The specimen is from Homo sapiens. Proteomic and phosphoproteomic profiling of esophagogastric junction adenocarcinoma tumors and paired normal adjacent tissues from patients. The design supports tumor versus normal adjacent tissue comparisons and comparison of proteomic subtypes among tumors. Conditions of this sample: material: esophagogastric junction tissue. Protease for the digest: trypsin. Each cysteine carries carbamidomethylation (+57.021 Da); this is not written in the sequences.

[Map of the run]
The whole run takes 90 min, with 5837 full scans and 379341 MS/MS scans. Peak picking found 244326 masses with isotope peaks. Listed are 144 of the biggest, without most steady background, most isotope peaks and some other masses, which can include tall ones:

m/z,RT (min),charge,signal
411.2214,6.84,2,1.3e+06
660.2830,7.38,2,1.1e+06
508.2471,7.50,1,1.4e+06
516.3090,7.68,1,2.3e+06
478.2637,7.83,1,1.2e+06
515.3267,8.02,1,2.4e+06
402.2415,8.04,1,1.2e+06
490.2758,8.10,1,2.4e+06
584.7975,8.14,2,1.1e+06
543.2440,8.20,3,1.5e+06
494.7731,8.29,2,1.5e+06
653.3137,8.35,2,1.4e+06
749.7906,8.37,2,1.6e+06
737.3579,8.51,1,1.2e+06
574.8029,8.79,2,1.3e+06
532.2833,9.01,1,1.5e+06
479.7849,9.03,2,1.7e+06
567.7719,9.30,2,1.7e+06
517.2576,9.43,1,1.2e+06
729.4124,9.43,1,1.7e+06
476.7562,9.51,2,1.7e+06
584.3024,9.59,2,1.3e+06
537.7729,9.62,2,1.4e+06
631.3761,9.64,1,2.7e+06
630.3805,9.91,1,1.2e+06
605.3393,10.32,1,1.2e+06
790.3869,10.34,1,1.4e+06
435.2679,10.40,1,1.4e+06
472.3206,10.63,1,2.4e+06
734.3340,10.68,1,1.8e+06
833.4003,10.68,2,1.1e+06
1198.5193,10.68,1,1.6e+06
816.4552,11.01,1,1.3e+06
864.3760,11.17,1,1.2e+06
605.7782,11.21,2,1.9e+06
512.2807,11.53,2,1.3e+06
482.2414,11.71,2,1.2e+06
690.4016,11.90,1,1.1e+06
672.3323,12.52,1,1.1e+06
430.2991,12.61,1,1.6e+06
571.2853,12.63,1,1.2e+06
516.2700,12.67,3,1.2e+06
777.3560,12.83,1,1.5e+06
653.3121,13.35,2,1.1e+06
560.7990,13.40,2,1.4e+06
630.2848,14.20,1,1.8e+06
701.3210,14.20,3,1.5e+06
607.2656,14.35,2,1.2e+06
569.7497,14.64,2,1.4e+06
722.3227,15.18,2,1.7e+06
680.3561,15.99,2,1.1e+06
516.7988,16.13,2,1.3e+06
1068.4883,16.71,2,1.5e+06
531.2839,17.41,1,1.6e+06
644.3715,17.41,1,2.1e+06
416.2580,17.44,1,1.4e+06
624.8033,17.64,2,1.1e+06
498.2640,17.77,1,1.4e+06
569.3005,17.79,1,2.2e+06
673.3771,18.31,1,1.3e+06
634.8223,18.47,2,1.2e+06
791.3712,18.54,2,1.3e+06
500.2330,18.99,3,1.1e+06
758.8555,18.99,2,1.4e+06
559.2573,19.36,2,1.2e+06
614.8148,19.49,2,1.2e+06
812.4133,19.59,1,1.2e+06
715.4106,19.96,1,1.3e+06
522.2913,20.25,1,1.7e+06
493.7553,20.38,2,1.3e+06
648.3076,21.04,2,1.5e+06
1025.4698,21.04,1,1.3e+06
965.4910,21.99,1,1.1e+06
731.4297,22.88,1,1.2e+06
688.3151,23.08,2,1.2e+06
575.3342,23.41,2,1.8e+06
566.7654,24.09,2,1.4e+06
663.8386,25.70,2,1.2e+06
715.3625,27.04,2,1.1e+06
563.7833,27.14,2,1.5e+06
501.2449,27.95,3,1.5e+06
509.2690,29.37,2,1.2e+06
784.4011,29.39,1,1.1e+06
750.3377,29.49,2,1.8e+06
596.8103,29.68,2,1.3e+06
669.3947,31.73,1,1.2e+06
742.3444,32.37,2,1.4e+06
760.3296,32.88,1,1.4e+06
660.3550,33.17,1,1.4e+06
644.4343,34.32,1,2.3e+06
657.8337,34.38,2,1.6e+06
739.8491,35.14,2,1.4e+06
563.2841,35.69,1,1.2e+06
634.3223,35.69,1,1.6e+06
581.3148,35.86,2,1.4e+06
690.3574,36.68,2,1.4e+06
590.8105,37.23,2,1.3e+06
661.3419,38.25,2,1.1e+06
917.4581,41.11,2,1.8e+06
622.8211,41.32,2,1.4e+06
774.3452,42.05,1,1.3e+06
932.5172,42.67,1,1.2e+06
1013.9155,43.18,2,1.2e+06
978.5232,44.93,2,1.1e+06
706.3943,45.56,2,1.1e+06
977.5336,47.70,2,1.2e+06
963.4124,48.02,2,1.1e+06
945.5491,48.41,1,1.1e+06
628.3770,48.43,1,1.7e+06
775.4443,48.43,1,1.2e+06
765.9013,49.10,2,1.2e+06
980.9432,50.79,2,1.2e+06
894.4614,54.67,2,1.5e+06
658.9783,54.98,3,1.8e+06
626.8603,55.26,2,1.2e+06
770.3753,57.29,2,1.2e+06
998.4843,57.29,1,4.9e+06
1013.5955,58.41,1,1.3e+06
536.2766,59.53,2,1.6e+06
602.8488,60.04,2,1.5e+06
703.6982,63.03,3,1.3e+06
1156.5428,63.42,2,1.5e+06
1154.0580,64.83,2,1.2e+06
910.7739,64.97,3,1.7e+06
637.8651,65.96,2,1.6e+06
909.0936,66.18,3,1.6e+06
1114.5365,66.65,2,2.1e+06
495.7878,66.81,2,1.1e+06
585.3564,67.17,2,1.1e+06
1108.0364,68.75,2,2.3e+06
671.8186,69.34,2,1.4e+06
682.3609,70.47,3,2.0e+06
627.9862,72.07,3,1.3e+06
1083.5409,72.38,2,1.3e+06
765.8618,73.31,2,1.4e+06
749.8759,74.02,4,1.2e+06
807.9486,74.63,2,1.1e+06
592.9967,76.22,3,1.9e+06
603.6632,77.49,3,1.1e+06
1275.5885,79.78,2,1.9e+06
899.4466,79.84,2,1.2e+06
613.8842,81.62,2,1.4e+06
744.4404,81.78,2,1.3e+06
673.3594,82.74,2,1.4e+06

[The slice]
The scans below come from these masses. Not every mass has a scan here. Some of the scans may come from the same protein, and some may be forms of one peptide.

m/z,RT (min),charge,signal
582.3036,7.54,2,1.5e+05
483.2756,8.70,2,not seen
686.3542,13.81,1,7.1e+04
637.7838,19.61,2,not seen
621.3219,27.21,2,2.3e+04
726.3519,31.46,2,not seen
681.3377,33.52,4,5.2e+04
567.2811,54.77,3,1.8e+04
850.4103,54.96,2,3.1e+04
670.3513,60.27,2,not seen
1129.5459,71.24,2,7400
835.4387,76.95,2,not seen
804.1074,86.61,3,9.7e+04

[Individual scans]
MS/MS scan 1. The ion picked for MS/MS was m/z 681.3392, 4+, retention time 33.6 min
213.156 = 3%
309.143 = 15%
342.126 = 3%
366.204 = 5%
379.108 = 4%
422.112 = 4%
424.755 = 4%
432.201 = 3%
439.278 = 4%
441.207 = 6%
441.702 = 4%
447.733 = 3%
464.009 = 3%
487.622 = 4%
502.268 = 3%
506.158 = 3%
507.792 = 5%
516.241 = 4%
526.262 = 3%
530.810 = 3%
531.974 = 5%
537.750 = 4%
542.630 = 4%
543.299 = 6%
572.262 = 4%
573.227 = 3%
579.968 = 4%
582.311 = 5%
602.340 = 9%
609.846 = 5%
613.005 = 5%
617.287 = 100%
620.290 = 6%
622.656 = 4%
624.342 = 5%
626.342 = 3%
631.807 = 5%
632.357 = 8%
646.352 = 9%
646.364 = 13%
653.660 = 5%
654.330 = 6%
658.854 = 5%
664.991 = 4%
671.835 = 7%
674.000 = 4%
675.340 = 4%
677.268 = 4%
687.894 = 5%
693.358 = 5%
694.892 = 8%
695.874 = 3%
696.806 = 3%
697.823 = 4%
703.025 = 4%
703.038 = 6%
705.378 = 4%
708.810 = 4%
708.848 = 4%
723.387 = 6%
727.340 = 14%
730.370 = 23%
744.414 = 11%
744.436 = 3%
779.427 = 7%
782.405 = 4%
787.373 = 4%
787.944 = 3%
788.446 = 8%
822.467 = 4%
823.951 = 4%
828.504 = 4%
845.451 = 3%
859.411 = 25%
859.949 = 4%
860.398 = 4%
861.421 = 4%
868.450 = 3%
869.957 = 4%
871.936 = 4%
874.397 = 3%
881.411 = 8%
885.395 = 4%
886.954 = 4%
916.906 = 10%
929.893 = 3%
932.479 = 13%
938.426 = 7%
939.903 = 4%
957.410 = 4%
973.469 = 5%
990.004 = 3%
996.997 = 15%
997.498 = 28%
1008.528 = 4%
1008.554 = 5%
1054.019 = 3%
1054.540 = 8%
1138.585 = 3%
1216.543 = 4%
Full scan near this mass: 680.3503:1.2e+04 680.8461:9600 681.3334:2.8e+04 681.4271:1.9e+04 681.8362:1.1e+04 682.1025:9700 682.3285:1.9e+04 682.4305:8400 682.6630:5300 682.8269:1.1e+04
Annotated peaks: 617.29 -> y5+ | 309.14 -> y5++ | 730.37 -> y6+ | 859.41 -> y7+ | 646.36 -> b11++ | 694.89 -> b12++ | 744.41 -> b13++ | 787.94 -> b14++ | 932.48 -> b16++ | 997.00 -> b17++ | 664.99 -> b17+++ | 779.43 -> b14-NH3++ | 502.27 -> internal EMLK | 573.23 -> internal PVSCE | 997.50 -> b17++ isotope
Best match: KVEMLKPHSQIPVSCEELPEESR (very likely)
Protein: Integrin alpha-L (ITGAL, P20701)

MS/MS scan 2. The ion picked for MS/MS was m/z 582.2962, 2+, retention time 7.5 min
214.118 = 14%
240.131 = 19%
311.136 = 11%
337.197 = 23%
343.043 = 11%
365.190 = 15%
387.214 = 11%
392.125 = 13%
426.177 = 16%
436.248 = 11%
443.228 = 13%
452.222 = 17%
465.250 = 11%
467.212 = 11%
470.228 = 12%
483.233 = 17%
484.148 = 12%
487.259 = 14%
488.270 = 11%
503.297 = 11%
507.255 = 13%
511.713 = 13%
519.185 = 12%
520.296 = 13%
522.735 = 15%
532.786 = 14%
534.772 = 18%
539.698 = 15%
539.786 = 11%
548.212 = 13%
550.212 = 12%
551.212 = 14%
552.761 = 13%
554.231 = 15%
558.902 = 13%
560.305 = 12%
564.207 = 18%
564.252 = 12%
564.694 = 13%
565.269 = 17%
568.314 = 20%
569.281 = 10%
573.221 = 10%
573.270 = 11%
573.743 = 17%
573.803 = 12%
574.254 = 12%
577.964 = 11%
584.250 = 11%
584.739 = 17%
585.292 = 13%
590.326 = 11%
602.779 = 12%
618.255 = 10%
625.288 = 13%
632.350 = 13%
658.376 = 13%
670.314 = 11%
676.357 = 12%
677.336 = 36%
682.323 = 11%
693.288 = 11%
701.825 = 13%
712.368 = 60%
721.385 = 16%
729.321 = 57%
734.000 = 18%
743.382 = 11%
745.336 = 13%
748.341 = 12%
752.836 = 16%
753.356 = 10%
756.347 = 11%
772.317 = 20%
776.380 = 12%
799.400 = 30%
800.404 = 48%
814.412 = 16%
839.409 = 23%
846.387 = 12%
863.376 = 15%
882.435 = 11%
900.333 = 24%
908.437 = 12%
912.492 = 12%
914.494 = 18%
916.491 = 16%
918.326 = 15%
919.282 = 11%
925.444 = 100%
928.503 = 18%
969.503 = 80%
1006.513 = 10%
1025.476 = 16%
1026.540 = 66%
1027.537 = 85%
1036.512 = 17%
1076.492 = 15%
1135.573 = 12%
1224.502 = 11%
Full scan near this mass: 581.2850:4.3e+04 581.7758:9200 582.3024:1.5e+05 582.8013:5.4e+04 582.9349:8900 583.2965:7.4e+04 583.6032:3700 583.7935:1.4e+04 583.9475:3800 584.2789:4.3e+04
Annotated peaks: 487.26 -> y4+ | 712.37 -> y6+ | 799.40 -> y7+ | 912.49 -> y8+ | 969.50 -> y9+ | 1026.54 -> y10+ | 365.19 -> b4+ | 452.22 -> b5+ | 677.34 -> b7+ | 470.23 -> y4-NH3+ | 337.20 -> a4+
Best match: HGGLSPQPSQR (near certain)
Protein: Integrin alpha-L (ITGAL, P20701)

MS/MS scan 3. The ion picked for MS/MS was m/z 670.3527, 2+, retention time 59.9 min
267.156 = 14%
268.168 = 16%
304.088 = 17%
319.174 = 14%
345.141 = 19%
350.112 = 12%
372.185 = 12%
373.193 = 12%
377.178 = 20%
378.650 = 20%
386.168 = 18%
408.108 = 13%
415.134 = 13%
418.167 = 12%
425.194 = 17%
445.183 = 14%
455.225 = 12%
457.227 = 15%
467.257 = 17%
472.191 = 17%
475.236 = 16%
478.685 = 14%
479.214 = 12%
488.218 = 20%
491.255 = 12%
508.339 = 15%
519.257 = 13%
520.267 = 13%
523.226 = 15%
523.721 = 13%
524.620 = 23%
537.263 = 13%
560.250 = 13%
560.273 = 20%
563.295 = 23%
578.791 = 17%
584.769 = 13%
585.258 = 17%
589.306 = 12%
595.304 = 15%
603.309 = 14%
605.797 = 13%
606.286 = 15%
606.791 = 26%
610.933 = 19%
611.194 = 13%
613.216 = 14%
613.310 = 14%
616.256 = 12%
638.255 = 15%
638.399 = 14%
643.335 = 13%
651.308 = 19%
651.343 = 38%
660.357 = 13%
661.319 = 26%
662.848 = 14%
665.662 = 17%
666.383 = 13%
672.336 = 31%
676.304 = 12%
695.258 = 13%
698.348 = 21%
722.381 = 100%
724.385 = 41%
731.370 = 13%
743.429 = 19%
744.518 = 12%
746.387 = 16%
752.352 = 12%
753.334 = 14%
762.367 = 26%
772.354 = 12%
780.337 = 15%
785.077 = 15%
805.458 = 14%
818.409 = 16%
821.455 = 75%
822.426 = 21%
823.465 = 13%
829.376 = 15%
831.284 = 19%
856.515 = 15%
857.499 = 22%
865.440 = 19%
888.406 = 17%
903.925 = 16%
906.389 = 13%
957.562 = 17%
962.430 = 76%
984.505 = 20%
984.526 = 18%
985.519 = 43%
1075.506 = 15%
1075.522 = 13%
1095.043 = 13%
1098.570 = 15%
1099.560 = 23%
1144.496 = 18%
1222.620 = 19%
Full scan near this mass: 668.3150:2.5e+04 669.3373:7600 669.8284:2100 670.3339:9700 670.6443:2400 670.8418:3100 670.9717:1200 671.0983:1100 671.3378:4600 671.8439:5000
Annotated peaks: 651.34 -> y5+ | 722.38 -> y6+ | 821.46 -> y7+ | 984.51 -> y8+ | 1098.57 -> y9+ | 519.26 -> b5+ | 672.34 -> b7-NH3+
Best match: GAINYVATEVFR (very likely)
Protein: Integrin alpha-L (ITGAL, P20701)

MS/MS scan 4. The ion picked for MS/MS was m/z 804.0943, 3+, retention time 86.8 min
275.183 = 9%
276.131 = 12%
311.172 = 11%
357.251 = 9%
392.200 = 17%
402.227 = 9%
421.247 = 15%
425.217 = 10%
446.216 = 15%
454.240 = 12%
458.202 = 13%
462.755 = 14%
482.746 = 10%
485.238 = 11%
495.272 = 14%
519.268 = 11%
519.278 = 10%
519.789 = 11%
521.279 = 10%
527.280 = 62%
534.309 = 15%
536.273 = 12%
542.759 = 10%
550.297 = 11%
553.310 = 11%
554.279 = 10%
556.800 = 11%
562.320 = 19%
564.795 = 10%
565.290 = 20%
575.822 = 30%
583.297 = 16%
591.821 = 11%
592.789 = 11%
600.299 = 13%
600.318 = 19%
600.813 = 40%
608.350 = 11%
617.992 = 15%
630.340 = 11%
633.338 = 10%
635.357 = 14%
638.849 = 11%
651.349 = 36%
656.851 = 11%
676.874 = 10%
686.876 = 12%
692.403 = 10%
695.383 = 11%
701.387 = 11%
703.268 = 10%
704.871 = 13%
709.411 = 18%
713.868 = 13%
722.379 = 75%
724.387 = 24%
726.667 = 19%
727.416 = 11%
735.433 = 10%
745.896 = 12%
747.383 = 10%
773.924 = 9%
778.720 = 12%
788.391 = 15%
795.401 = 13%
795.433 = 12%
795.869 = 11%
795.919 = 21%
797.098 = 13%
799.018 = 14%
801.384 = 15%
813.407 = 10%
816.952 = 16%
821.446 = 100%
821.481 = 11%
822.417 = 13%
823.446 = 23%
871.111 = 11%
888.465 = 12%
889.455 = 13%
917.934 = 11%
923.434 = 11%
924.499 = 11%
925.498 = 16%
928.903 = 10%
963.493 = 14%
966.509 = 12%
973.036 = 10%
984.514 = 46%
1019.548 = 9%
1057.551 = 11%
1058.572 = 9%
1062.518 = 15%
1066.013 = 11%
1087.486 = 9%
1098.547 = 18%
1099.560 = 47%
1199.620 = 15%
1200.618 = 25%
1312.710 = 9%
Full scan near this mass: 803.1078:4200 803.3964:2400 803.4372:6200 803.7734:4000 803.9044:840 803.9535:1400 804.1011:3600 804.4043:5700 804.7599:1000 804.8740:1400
Compared with scan 3, the neutral mass is about 1070.57 Da heavier. Shared peaks include scan 3's y5+, y6+, y7+, y8+ and y9+.
Annotated peaks: 421.25 -> y3+ | 550.30 -> y4+ | 651.35 -> y5+ | 722.38 -> y6+ | 821.45 -> y7+ | 984.51 -> y8+ | 1098.55 -> y9+ | 495.27 -> b4+ | 608.35 -> b5+ | 709.41 -> b6+ | 823.45 -> b7+ | 924.50 -> b8+ | 462.76 -> b8++ | 564.80 -> b10++ | 1199.62 -> b11+ | 600.32 -> b11++ | 1312.71 -> b12+ | 656.85 -> b12++ | 713.87 -> b13++ | 795.40 -> b14++ | 633.34 -> y5-H2O+ | 402.23 -> y7-H2O++ | 966.51 -> y8-H2O+ | 454.24 -> b8-NH3++ | 527.28 -> b9-H2O++ | 704.87 -> b13-H2O++ | 276.13 -> internal FGA
Best match: HMLLLTNTFGAINYVATEVFR (near certain)
Protein: Integrin alpha-L (ITGAL, P20701)

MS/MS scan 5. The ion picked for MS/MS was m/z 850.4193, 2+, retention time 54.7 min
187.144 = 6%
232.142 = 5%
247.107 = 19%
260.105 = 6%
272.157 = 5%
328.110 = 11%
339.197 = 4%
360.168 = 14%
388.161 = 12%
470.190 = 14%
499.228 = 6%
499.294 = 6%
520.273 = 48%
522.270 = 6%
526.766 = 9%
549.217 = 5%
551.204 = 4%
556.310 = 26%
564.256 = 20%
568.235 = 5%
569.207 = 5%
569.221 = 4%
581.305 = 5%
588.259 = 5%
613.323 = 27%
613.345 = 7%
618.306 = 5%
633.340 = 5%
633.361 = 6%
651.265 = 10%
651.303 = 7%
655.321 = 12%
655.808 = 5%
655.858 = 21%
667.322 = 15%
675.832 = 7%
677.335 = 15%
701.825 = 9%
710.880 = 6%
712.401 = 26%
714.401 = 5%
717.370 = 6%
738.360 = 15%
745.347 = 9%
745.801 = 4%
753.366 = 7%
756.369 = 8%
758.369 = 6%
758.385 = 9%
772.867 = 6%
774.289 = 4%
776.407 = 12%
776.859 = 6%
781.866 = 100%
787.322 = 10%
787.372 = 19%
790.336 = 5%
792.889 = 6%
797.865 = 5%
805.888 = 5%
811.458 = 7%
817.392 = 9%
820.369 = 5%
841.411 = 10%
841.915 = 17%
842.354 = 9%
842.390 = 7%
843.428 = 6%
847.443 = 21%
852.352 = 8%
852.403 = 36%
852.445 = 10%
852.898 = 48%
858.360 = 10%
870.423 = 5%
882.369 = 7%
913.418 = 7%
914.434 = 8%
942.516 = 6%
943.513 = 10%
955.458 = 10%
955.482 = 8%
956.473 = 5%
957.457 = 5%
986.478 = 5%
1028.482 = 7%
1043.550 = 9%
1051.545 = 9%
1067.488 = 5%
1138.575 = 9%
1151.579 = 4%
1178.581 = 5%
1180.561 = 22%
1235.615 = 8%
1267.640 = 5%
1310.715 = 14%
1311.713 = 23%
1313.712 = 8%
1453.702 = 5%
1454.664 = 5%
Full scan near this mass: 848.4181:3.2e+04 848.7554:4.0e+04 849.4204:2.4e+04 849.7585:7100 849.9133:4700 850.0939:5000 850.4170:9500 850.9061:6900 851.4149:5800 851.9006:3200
Annotated peaks: 520.27 -> y4+ | 633.36 -> y5+ | 1178.58 -> y9+ | 701.83 -> y11++ | 758.39 -> y12++ | 522.27 -> b5+ | 651.30 -> b6+ | 1067.49 -> b9+ | 1180.56 -> b10+ | 792.89 -> y13-H2O++ | 841.41 -> prec-H2O++ | 841.92 -> prec-NH3++
Best match: PSLHSETWEIPFEK (toss-up)
Protein: Integrin alpha-L (ITGAL, P20701), if the peptide is right

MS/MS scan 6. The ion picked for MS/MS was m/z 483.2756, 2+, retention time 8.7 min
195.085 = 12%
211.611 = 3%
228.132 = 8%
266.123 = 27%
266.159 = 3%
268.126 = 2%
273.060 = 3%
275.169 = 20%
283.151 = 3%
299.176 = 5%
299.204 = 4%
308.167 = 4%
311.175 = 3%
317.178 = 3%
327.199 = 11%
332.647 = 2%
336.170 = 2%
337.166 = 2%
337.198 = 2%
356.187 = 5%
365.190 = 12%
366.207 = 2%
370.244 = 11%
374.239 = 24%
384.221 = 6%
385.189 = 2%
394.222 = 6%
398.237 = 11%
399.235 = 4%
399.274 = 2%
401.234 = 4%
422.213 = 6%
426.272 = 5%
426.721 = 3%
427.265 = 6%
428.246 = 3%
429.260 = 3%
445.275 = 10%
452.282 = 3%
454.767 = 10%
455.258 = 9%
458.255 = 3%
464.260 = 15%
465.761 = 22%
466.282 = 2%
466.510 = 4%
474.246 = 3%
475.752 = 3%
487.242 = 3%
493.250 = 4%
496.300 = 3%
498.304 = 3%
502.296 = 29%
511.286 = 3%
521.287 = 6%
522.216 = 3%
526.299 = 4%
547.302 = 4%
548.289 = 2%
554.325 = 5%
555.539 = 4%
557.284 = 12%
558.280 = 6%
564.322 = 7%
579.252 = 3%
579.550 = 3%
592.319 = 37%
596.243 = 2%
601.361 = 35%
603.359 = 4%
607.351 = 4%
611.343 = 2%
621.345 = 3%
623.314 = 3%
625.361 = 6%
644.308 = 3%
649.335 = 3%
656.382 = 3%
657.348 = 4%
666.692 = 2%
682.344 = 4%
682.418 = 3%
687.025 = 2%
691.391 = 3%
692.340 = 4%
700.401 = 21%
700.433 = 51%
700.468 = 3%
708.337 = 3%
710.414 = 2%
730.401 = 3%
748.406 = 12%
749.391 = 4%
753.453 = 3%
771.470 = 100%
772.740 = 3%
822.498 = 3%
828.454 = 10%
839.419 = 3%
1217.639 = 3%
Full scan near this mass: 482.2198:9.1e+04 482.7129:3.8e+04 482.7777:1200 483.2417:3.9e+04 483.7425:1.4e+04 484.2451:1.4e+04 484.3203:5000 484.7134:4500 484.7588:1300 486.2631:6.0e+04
Annotated peaks: 275.17 -> y3+ | 374.24 -> y4+ | 445.28 -> y5+ | 502.30 -> y6+ | 601.36 -> y7+ | 700.43 -> y8+ | 771.47 -> y9+ | 454.77 -> y10++ | 195.09 -> b2+ | 266.12 -> b3+ | 365.19 -> b4+ | 464.26 -> b5+ | 521.29 -> b6+ | 592.32 -> b7+ | 691.39 -> b8+ | 748.41 -> b9+ | 428.25 -> y5-NH3+ | 730.40 -> b9-H2O+ | 337.20 -> a4+ | 564.32 -> a7+ | 228.13 -> internal VGA | 327.20 -> internal AVVG
Best match: GHAVVGAVGAK (near certain)
Protein: Integrin alpha-L (ITGAL, P20701)

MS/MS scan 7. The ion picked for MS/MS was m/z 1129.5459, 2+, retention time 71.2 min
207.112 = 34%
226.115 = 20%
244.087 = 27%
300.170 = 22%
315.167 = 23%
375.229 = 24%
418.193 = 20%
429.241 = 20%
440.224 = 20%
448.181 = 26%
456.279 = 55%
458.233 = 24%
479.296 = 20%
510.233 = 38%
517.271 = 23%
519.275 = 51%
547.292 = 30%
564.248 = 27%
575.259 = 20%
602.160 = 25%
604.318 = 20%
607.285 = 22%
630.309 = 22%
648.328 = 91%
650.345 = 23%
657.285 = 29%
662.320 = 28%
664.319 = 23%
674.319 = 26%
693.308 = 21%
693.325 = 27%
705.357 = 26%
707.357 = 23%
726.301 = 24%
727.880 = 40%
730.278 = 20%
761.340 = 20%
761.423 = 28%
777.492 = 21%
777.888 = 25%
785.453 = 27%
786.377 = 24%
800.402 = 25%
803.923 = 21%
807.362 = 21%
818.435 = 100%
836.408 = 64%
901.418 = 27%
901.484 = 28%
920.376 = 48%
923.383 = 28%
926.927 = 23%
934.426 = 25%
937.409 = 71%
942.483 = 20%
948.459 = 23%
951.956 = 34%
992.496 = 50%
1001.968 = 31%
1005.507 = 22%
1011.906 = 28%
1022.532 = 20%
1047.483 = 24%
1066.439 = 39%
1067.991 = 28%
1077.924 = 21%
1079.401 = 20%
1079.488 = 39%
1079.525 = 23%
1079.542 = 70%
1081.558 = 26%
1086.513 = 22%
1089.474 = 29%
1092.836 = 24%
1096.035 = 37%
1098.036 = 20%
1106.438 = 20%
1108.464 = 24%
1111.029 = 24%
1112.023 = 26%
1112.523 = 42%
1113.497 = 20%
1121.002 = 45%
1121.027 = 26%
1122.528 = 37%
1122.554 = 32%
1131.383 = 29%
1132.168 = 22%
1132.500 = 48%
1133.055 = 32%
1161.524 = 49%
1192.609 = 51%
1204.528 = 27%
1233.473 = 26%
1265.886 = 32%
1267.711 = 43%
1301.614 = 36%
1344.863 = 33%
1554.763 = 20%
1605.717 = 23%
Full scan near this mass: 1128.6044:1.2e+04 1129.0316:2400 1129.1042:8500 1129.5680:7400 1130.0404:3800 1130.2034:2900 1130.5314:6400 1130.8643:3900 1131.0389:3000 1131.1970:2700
Annotated peaks: 375.23 -> y3+ | 648.33 -> y6+ | 761.42 -> y7+ | 818.44 -> y8+ | 992.50 -> y10+ | 1079.53 -> y11+ | 1192.61 -> y12+ | 458.23 -> b4+ | 937.41 -> b8+ | 1066.44 -> b9+ | 630.31 -> y6-H2O+ | 674.32 -> b6-H2O+ | 920.38 -> b8-NH3+ | 1161.52 -> b10-H2O+ | 1121.03 -> prec-NH3++
Best match: QDLTSFNMELSSSGISADLSR (very likely)
Protein: Integrin alpha-L (ITGAL, P20701)

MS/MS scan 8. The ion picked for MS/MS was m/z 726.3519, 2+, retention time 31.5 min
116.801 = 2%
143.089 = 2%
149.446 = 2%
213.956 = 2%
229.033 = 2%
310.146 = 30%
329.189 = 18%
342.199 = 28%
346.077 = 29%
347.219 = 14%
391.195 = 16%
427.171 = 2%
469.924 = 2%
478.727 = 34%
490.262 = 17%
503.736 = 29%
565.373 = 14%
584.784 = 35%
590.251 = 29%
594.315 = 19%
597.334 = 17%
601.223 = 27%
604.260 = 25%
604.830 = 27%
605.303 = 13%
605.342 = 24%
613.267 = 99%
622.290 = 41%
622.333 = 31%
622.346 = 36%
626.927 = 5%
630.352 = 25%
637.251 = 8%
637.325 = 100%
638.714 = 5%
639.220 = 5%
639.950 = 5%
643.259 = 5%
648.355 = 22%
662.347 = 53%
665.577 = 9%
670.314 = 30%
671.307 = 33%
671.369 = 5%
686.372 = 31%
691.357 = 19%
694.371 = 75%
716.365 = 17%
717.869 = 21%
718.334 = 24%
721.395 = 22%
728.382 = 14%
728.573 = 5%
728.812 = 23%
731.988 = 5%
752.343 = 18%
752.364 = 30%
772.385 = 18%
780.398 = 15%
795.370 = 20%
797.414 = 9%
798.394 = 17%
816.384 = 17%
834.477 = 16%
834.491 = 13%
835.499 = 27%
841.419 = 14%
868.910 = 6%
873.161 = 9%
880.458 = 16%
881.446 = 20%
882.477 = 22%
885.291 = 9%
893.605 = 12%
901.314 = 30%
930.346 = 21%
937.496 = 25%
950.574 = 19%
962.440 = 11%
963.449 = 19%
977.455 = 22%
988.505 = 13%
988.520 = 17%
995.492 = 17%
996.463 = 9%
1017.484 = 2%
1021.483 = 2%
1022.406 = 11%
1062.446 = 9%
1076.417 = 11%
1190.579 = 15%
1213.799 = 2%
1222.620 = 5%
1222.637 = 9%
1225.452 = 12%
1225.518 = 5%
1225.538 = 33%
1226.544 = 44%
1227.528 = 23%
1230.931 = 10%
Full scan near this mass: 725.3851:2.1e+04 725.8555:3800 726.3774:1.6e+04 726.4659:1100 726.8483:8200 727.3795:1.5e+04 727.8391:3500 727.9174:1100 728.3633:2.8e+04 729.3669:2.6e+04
Annotated peaks: 391.20 -> y3+ | 490.26 -> y4+ | 637.33 -> y5+ | 752.36 -> y6+ | 880.46 -> y7+ | 995.49 -> y8+ | 1225.54 -> y10+ | 613.27 -> y10++ | 342.20 -> b3+ | 962.44 -> b8+ | 1190.58 -> b10+ | 977.46 -> y8-H2O+ | 604.26 -> y10-H2O++ | 1226.54 -> y10+ isotope
Best match: LLDDDKDFVESR (near certain)
Protein: AP-5 complex subunit mu-1 (AP5M1, Q9H0R1)

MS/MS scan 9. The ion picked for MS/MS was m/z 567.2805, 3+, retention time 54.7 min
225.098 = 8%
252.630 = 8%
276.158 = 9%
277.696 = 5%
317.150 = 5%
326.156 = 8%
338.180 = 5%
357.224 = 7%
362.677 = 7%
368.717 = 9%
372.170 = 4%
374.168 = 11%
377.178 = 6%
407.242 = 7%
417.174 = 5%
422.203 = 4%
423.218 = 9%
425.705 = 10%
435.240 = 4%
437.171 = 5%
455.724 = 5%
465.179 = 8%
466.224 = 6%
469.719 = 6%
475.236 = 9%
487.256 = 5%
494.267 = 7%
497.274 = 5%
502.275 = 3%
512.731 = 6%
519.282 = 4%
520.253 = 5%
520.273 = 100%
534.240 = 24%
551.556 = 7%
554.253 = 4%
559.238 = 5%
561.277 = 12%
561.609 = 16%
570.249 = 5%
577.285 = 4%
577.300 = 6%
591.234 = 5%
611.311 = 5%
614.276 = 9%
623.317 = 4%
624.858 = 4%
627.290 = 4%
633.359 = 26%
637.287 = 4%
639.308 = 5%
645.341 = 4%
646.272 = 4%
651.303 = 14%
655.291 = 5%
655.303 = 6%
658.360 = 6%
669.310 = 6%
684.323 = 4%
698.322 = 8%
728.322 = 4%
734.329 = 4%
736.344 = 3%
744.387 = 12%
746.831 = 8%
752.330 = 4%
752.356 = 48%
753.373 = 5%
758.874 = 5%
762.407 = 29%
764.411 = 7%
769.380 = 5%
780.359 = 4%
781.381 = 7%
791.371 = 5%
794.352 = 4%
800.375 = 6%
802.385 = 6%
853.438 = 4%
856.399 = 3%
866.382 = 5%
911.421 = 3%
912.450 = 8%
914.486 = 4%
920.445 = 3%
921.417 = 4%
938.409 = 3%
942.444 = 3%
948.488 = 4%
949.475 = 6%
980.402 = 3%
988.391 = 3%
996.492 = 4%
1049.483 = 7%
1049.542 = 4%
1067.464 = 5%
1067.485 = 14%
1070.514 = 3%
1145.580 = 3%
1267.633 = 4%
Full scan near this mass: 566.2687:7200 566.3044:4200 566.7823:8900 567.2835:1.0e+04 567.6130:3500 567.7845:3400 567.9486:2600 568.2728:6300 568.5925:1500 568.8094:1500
Annotated peaks: 276.16 -> y2+ | 423.22 -> y3+ | 520.27 -> y4+ | 633.36 -> y5+ | 762.41 -> y6+ | 948.49 -> y7+ | 1049.54 -> y8+ | 435.24 -> b4+ | 651.30 -> b6+ | 326.16 -> b6++ | 752.36 -> b7+ | 469.72 -> b8++ | 1067.49 -> b9+ | 534.24 -> b9++ | 639.31 -> b11++ | 502.28 -> y4-H2O+ | 744.39 -> y6-H2O+ | 466.22 -> y7-NH3++ | 252.63 -> b5-H2O++ | 317.15 -> b6-H2O++ | 1049.48 -> b9-H2O+ | 407.24 -> a4+ | 623.32 -> a6+ | 561.28 -> prec-H2O+++ | 561.61 -> prec-NH3+++ | 225.10 -> internal HS | 338.18 -> internal SLH | 374.17 -> internal PFE | 417.17 -> internal ETW | 487.26 -> internal EIPF
Best match: PSLHSETWEIPFEK (near certain)
Protein: Integrin alpha-L (ITGAL, P20701)

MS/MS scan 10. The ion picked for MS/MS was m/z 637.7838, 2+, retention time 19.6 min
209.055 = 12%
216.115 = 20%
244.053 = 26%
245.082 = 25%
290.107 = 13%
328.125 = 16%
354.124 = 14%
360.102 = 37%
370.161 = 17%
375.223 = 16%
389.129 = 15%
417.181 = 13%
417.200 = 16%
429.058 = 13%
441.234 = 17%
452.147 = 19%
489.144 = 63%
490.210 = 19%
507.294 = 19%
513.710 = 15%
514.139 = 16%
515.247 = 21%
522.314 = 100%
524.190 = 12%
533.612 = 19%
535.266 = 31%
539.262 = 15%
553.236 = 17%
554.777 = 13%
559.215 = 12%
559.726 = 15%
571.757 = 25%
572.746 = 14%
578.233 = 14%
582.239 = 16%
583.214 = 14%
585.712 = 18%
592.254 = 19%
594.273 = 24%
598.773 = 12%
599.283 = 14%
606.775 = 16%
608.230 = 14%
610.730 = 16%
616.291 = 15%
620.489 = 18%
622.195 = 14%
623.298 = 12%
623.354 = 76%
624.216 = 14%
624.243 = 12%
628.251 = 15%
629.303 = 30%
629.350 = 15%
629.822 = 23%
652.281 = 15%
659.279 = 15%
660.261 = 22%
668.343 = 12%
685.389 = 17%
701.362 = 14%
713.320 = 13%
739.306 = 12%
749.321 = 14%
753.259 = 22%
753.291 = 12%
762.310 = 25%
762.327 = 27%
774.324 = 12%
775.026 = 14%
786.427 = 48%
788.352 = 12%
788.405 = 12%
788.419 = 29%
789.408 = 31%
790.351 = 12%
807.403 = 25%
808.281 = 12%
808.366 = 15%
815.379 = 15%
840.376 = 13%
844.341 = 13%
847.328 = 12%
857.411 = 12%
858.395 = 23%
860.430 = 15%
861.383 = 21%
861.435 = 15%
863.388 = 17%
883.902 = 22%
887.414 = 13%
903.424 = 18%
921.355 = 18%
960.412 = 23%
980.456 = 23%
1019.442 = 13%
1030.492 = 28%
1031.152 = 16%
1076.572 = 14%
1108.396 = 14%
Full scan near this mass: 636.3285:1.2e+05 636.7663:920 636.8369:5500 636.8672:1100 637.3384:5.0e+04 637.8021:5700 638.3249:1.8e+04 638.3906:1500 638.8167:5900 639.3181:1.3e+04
Annotated peaks: 522.31 -> y4+ | 623.35 -> y5+ | 786.43 -> y6+ | 1030.49 -> y8+ | 360.10 -> b3+ | 489.14 -> b4+ | 753.26 -> b6+ | 571.76 -> y9-NH3++
Best match: DEDEYTPLHR (near certain)
Protein: Ankyrin repeat domain-containing protein 49 (ANKRD49, Q8WVL7)

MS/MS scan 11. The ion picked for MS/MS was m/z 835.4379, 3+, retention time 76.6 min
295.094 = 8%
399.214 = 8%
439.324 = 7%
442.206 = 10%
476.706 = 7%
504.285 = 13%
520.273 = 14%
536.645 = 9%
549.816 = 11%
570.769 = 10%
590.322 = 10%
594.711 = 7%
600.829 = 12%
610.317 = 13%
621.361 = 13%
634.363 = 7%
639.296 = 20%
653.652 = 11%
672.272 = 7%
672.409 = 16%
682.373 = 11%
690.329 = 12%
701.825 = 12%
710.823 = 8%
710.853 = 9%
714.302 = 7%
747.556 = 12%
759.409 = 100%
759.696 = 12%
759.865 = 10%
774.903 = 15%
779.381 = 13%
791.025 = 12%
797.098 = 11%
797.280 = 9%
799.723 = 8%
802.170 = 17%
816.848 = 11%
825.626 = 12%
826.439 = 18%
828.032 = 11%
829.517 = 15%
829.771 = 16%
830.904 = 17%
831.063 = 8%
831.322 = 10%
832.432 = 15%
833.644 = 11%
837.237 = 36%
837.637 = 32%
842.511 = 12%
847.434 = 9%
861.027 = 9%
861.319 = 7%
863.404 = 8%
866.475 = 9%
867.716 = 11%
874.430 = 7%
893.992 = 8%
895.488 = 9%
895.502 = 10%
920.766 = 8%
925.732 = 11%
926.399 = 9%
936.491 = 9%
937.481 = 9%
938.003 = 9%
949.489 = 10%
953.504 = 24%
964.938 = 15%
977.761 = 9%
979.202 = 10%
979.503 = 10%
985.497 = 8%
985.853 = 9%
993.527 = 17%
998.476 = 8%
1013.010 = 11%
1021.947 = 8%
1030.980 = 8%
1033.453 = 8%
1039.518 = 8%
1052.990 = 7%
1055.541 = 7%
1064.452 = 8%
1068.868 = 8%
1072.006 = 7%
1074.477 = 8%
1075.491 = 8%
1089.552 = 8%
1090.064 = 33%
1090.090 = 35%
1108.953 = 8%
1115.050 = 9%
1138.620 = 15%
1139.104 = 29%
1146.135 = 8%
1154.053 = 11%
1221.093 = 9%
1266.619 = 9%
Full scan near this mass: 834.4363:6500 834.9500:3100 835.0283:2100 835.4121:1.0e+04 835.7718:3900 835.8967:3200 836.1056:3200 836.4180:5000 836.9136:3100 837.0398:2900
Annotated peaks: 520.27 -> y4+ | 701.83 -> y11++ | 1090.09 -> y18++ | 1138.62 -> y19++ | 759.41 -> y19+++ | 936.49 -> b16++ | 829.77 -> prec-NH3+++
Best match: DIPPILRPSLHSETWEIPFEK (very likely)
Protein: Integrin alpha-L (ITGAL, P20701)

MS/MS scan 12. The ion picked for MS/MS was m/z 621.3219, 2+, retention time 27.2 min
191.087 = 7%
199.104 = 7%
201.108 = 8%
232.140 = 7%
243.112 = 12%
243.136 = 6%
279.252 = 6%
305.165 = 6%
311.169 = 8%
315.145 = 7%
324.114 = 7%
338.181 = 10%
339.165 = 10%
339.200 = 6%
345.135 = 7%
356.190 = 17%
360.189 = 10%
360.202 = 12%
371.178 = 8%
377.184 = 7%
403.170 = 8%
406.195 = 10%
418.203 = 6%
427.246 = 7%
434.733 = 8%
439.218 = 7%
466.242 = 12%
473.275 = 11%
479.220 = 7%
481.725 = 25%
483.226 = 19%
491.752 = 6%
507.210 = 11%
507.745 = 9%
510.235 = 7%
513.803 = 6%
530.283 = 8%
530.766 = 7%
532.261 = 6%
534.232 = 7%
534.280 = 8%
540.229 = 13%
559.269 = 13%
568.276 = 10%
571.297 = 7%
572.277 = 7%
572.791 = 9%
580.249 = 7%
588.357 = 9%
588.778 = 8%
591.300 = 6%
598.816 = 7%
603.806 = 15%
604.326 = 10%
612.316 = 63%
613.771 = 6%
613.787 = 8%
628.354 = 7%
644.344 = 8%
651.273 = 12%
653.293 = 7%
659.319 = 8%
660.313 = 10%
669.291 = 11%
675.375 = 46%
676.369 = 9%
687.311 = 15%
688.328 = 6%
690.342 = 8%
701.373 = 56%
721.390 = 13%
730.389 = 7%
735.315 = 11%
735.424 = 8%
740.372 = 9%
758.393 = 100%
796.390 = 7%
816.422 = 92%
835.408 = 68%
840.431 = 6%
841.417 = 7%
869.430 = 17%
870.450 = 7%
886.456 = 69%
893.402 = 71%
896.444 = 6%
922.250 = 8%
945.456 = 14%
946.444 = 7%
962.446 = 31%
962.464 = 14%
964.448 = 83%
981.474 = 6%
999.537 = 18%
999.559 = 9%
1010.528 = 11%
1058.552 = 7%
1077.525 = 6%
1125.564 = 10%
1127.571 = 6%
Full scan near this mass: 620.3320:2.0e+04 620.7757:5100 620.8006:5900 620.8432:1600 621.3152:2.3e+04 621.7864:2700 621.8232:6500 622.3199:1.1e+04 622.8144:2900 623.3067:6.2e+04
Annotated peaks: 232.14 -> y2+ | 360.20 -> y3+ | 473.28 -> y4+ | 604.33 -> y5+ | 701.37 -> y6+ | 758.39 -> y7+ | 886.46 -> y8+ | 999.54 -> y9+ | 243.11 -> b2+ | 356.19 -> b3+ | 1010.53 -> b9+ | 869.43 -> y8-NH3+ | 491.75 -> y9-NH3++ | 338.18 -> b3-H2O+ | 339.17 -> b3-NH3+ | 466.24 -> b4-H2O+ | 612.32 -> prec-H2O++
Best match: QNLQGPMLQGR (near certain)
Protein: Integrin alpha-L (ITGAL, P20701)

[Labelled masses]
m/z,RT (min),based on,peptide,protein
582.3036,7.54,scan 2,HGGLSPQPSQR,ITGAL
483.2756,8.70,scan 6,GHAVVGAVGAK,ITGAL
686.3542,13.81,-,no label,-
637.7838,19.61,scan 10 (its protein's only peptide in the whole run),DEDEYTPLHR,ANKRD49 (rests on one peptide)
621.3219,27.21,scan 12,QNLQGPMLQGR,ITGAL
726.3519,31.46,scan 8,LLDDDKDFVESR,AP5M1
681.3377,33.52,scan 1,KVEMLKPHSQIPVSCEELPEESR,ITGAL
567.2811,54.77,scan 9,PSLHSETWEIPFEK,ITGAL
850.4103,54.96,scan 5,PSLHSETWEIPFEK (only a guess),"ITGAL, if the peptide is right"
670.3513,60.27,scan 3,GAINYVATEVFR,ITGAL
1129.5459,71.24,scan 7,QDLTSFNMELSSSGISADLSR,ITGAL
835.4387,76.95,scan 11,DIPPILRPSLHSETWEIPFEK,ITGAL
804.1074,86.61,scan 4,HMLLLTNTFGAINYVATEVFR,ITGAL

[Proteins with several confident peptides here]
- Scans 1, 2, 3, 4, 6, 7, 9, 11 and 12: 9 peptides of Integrin alpha-L (ITGAL, P20701). These scans cover residues 134-144, 226-246, 340-371, 558-568, 749-769 and 831-853 of its 1170 residues. Scan 5 may belong here too.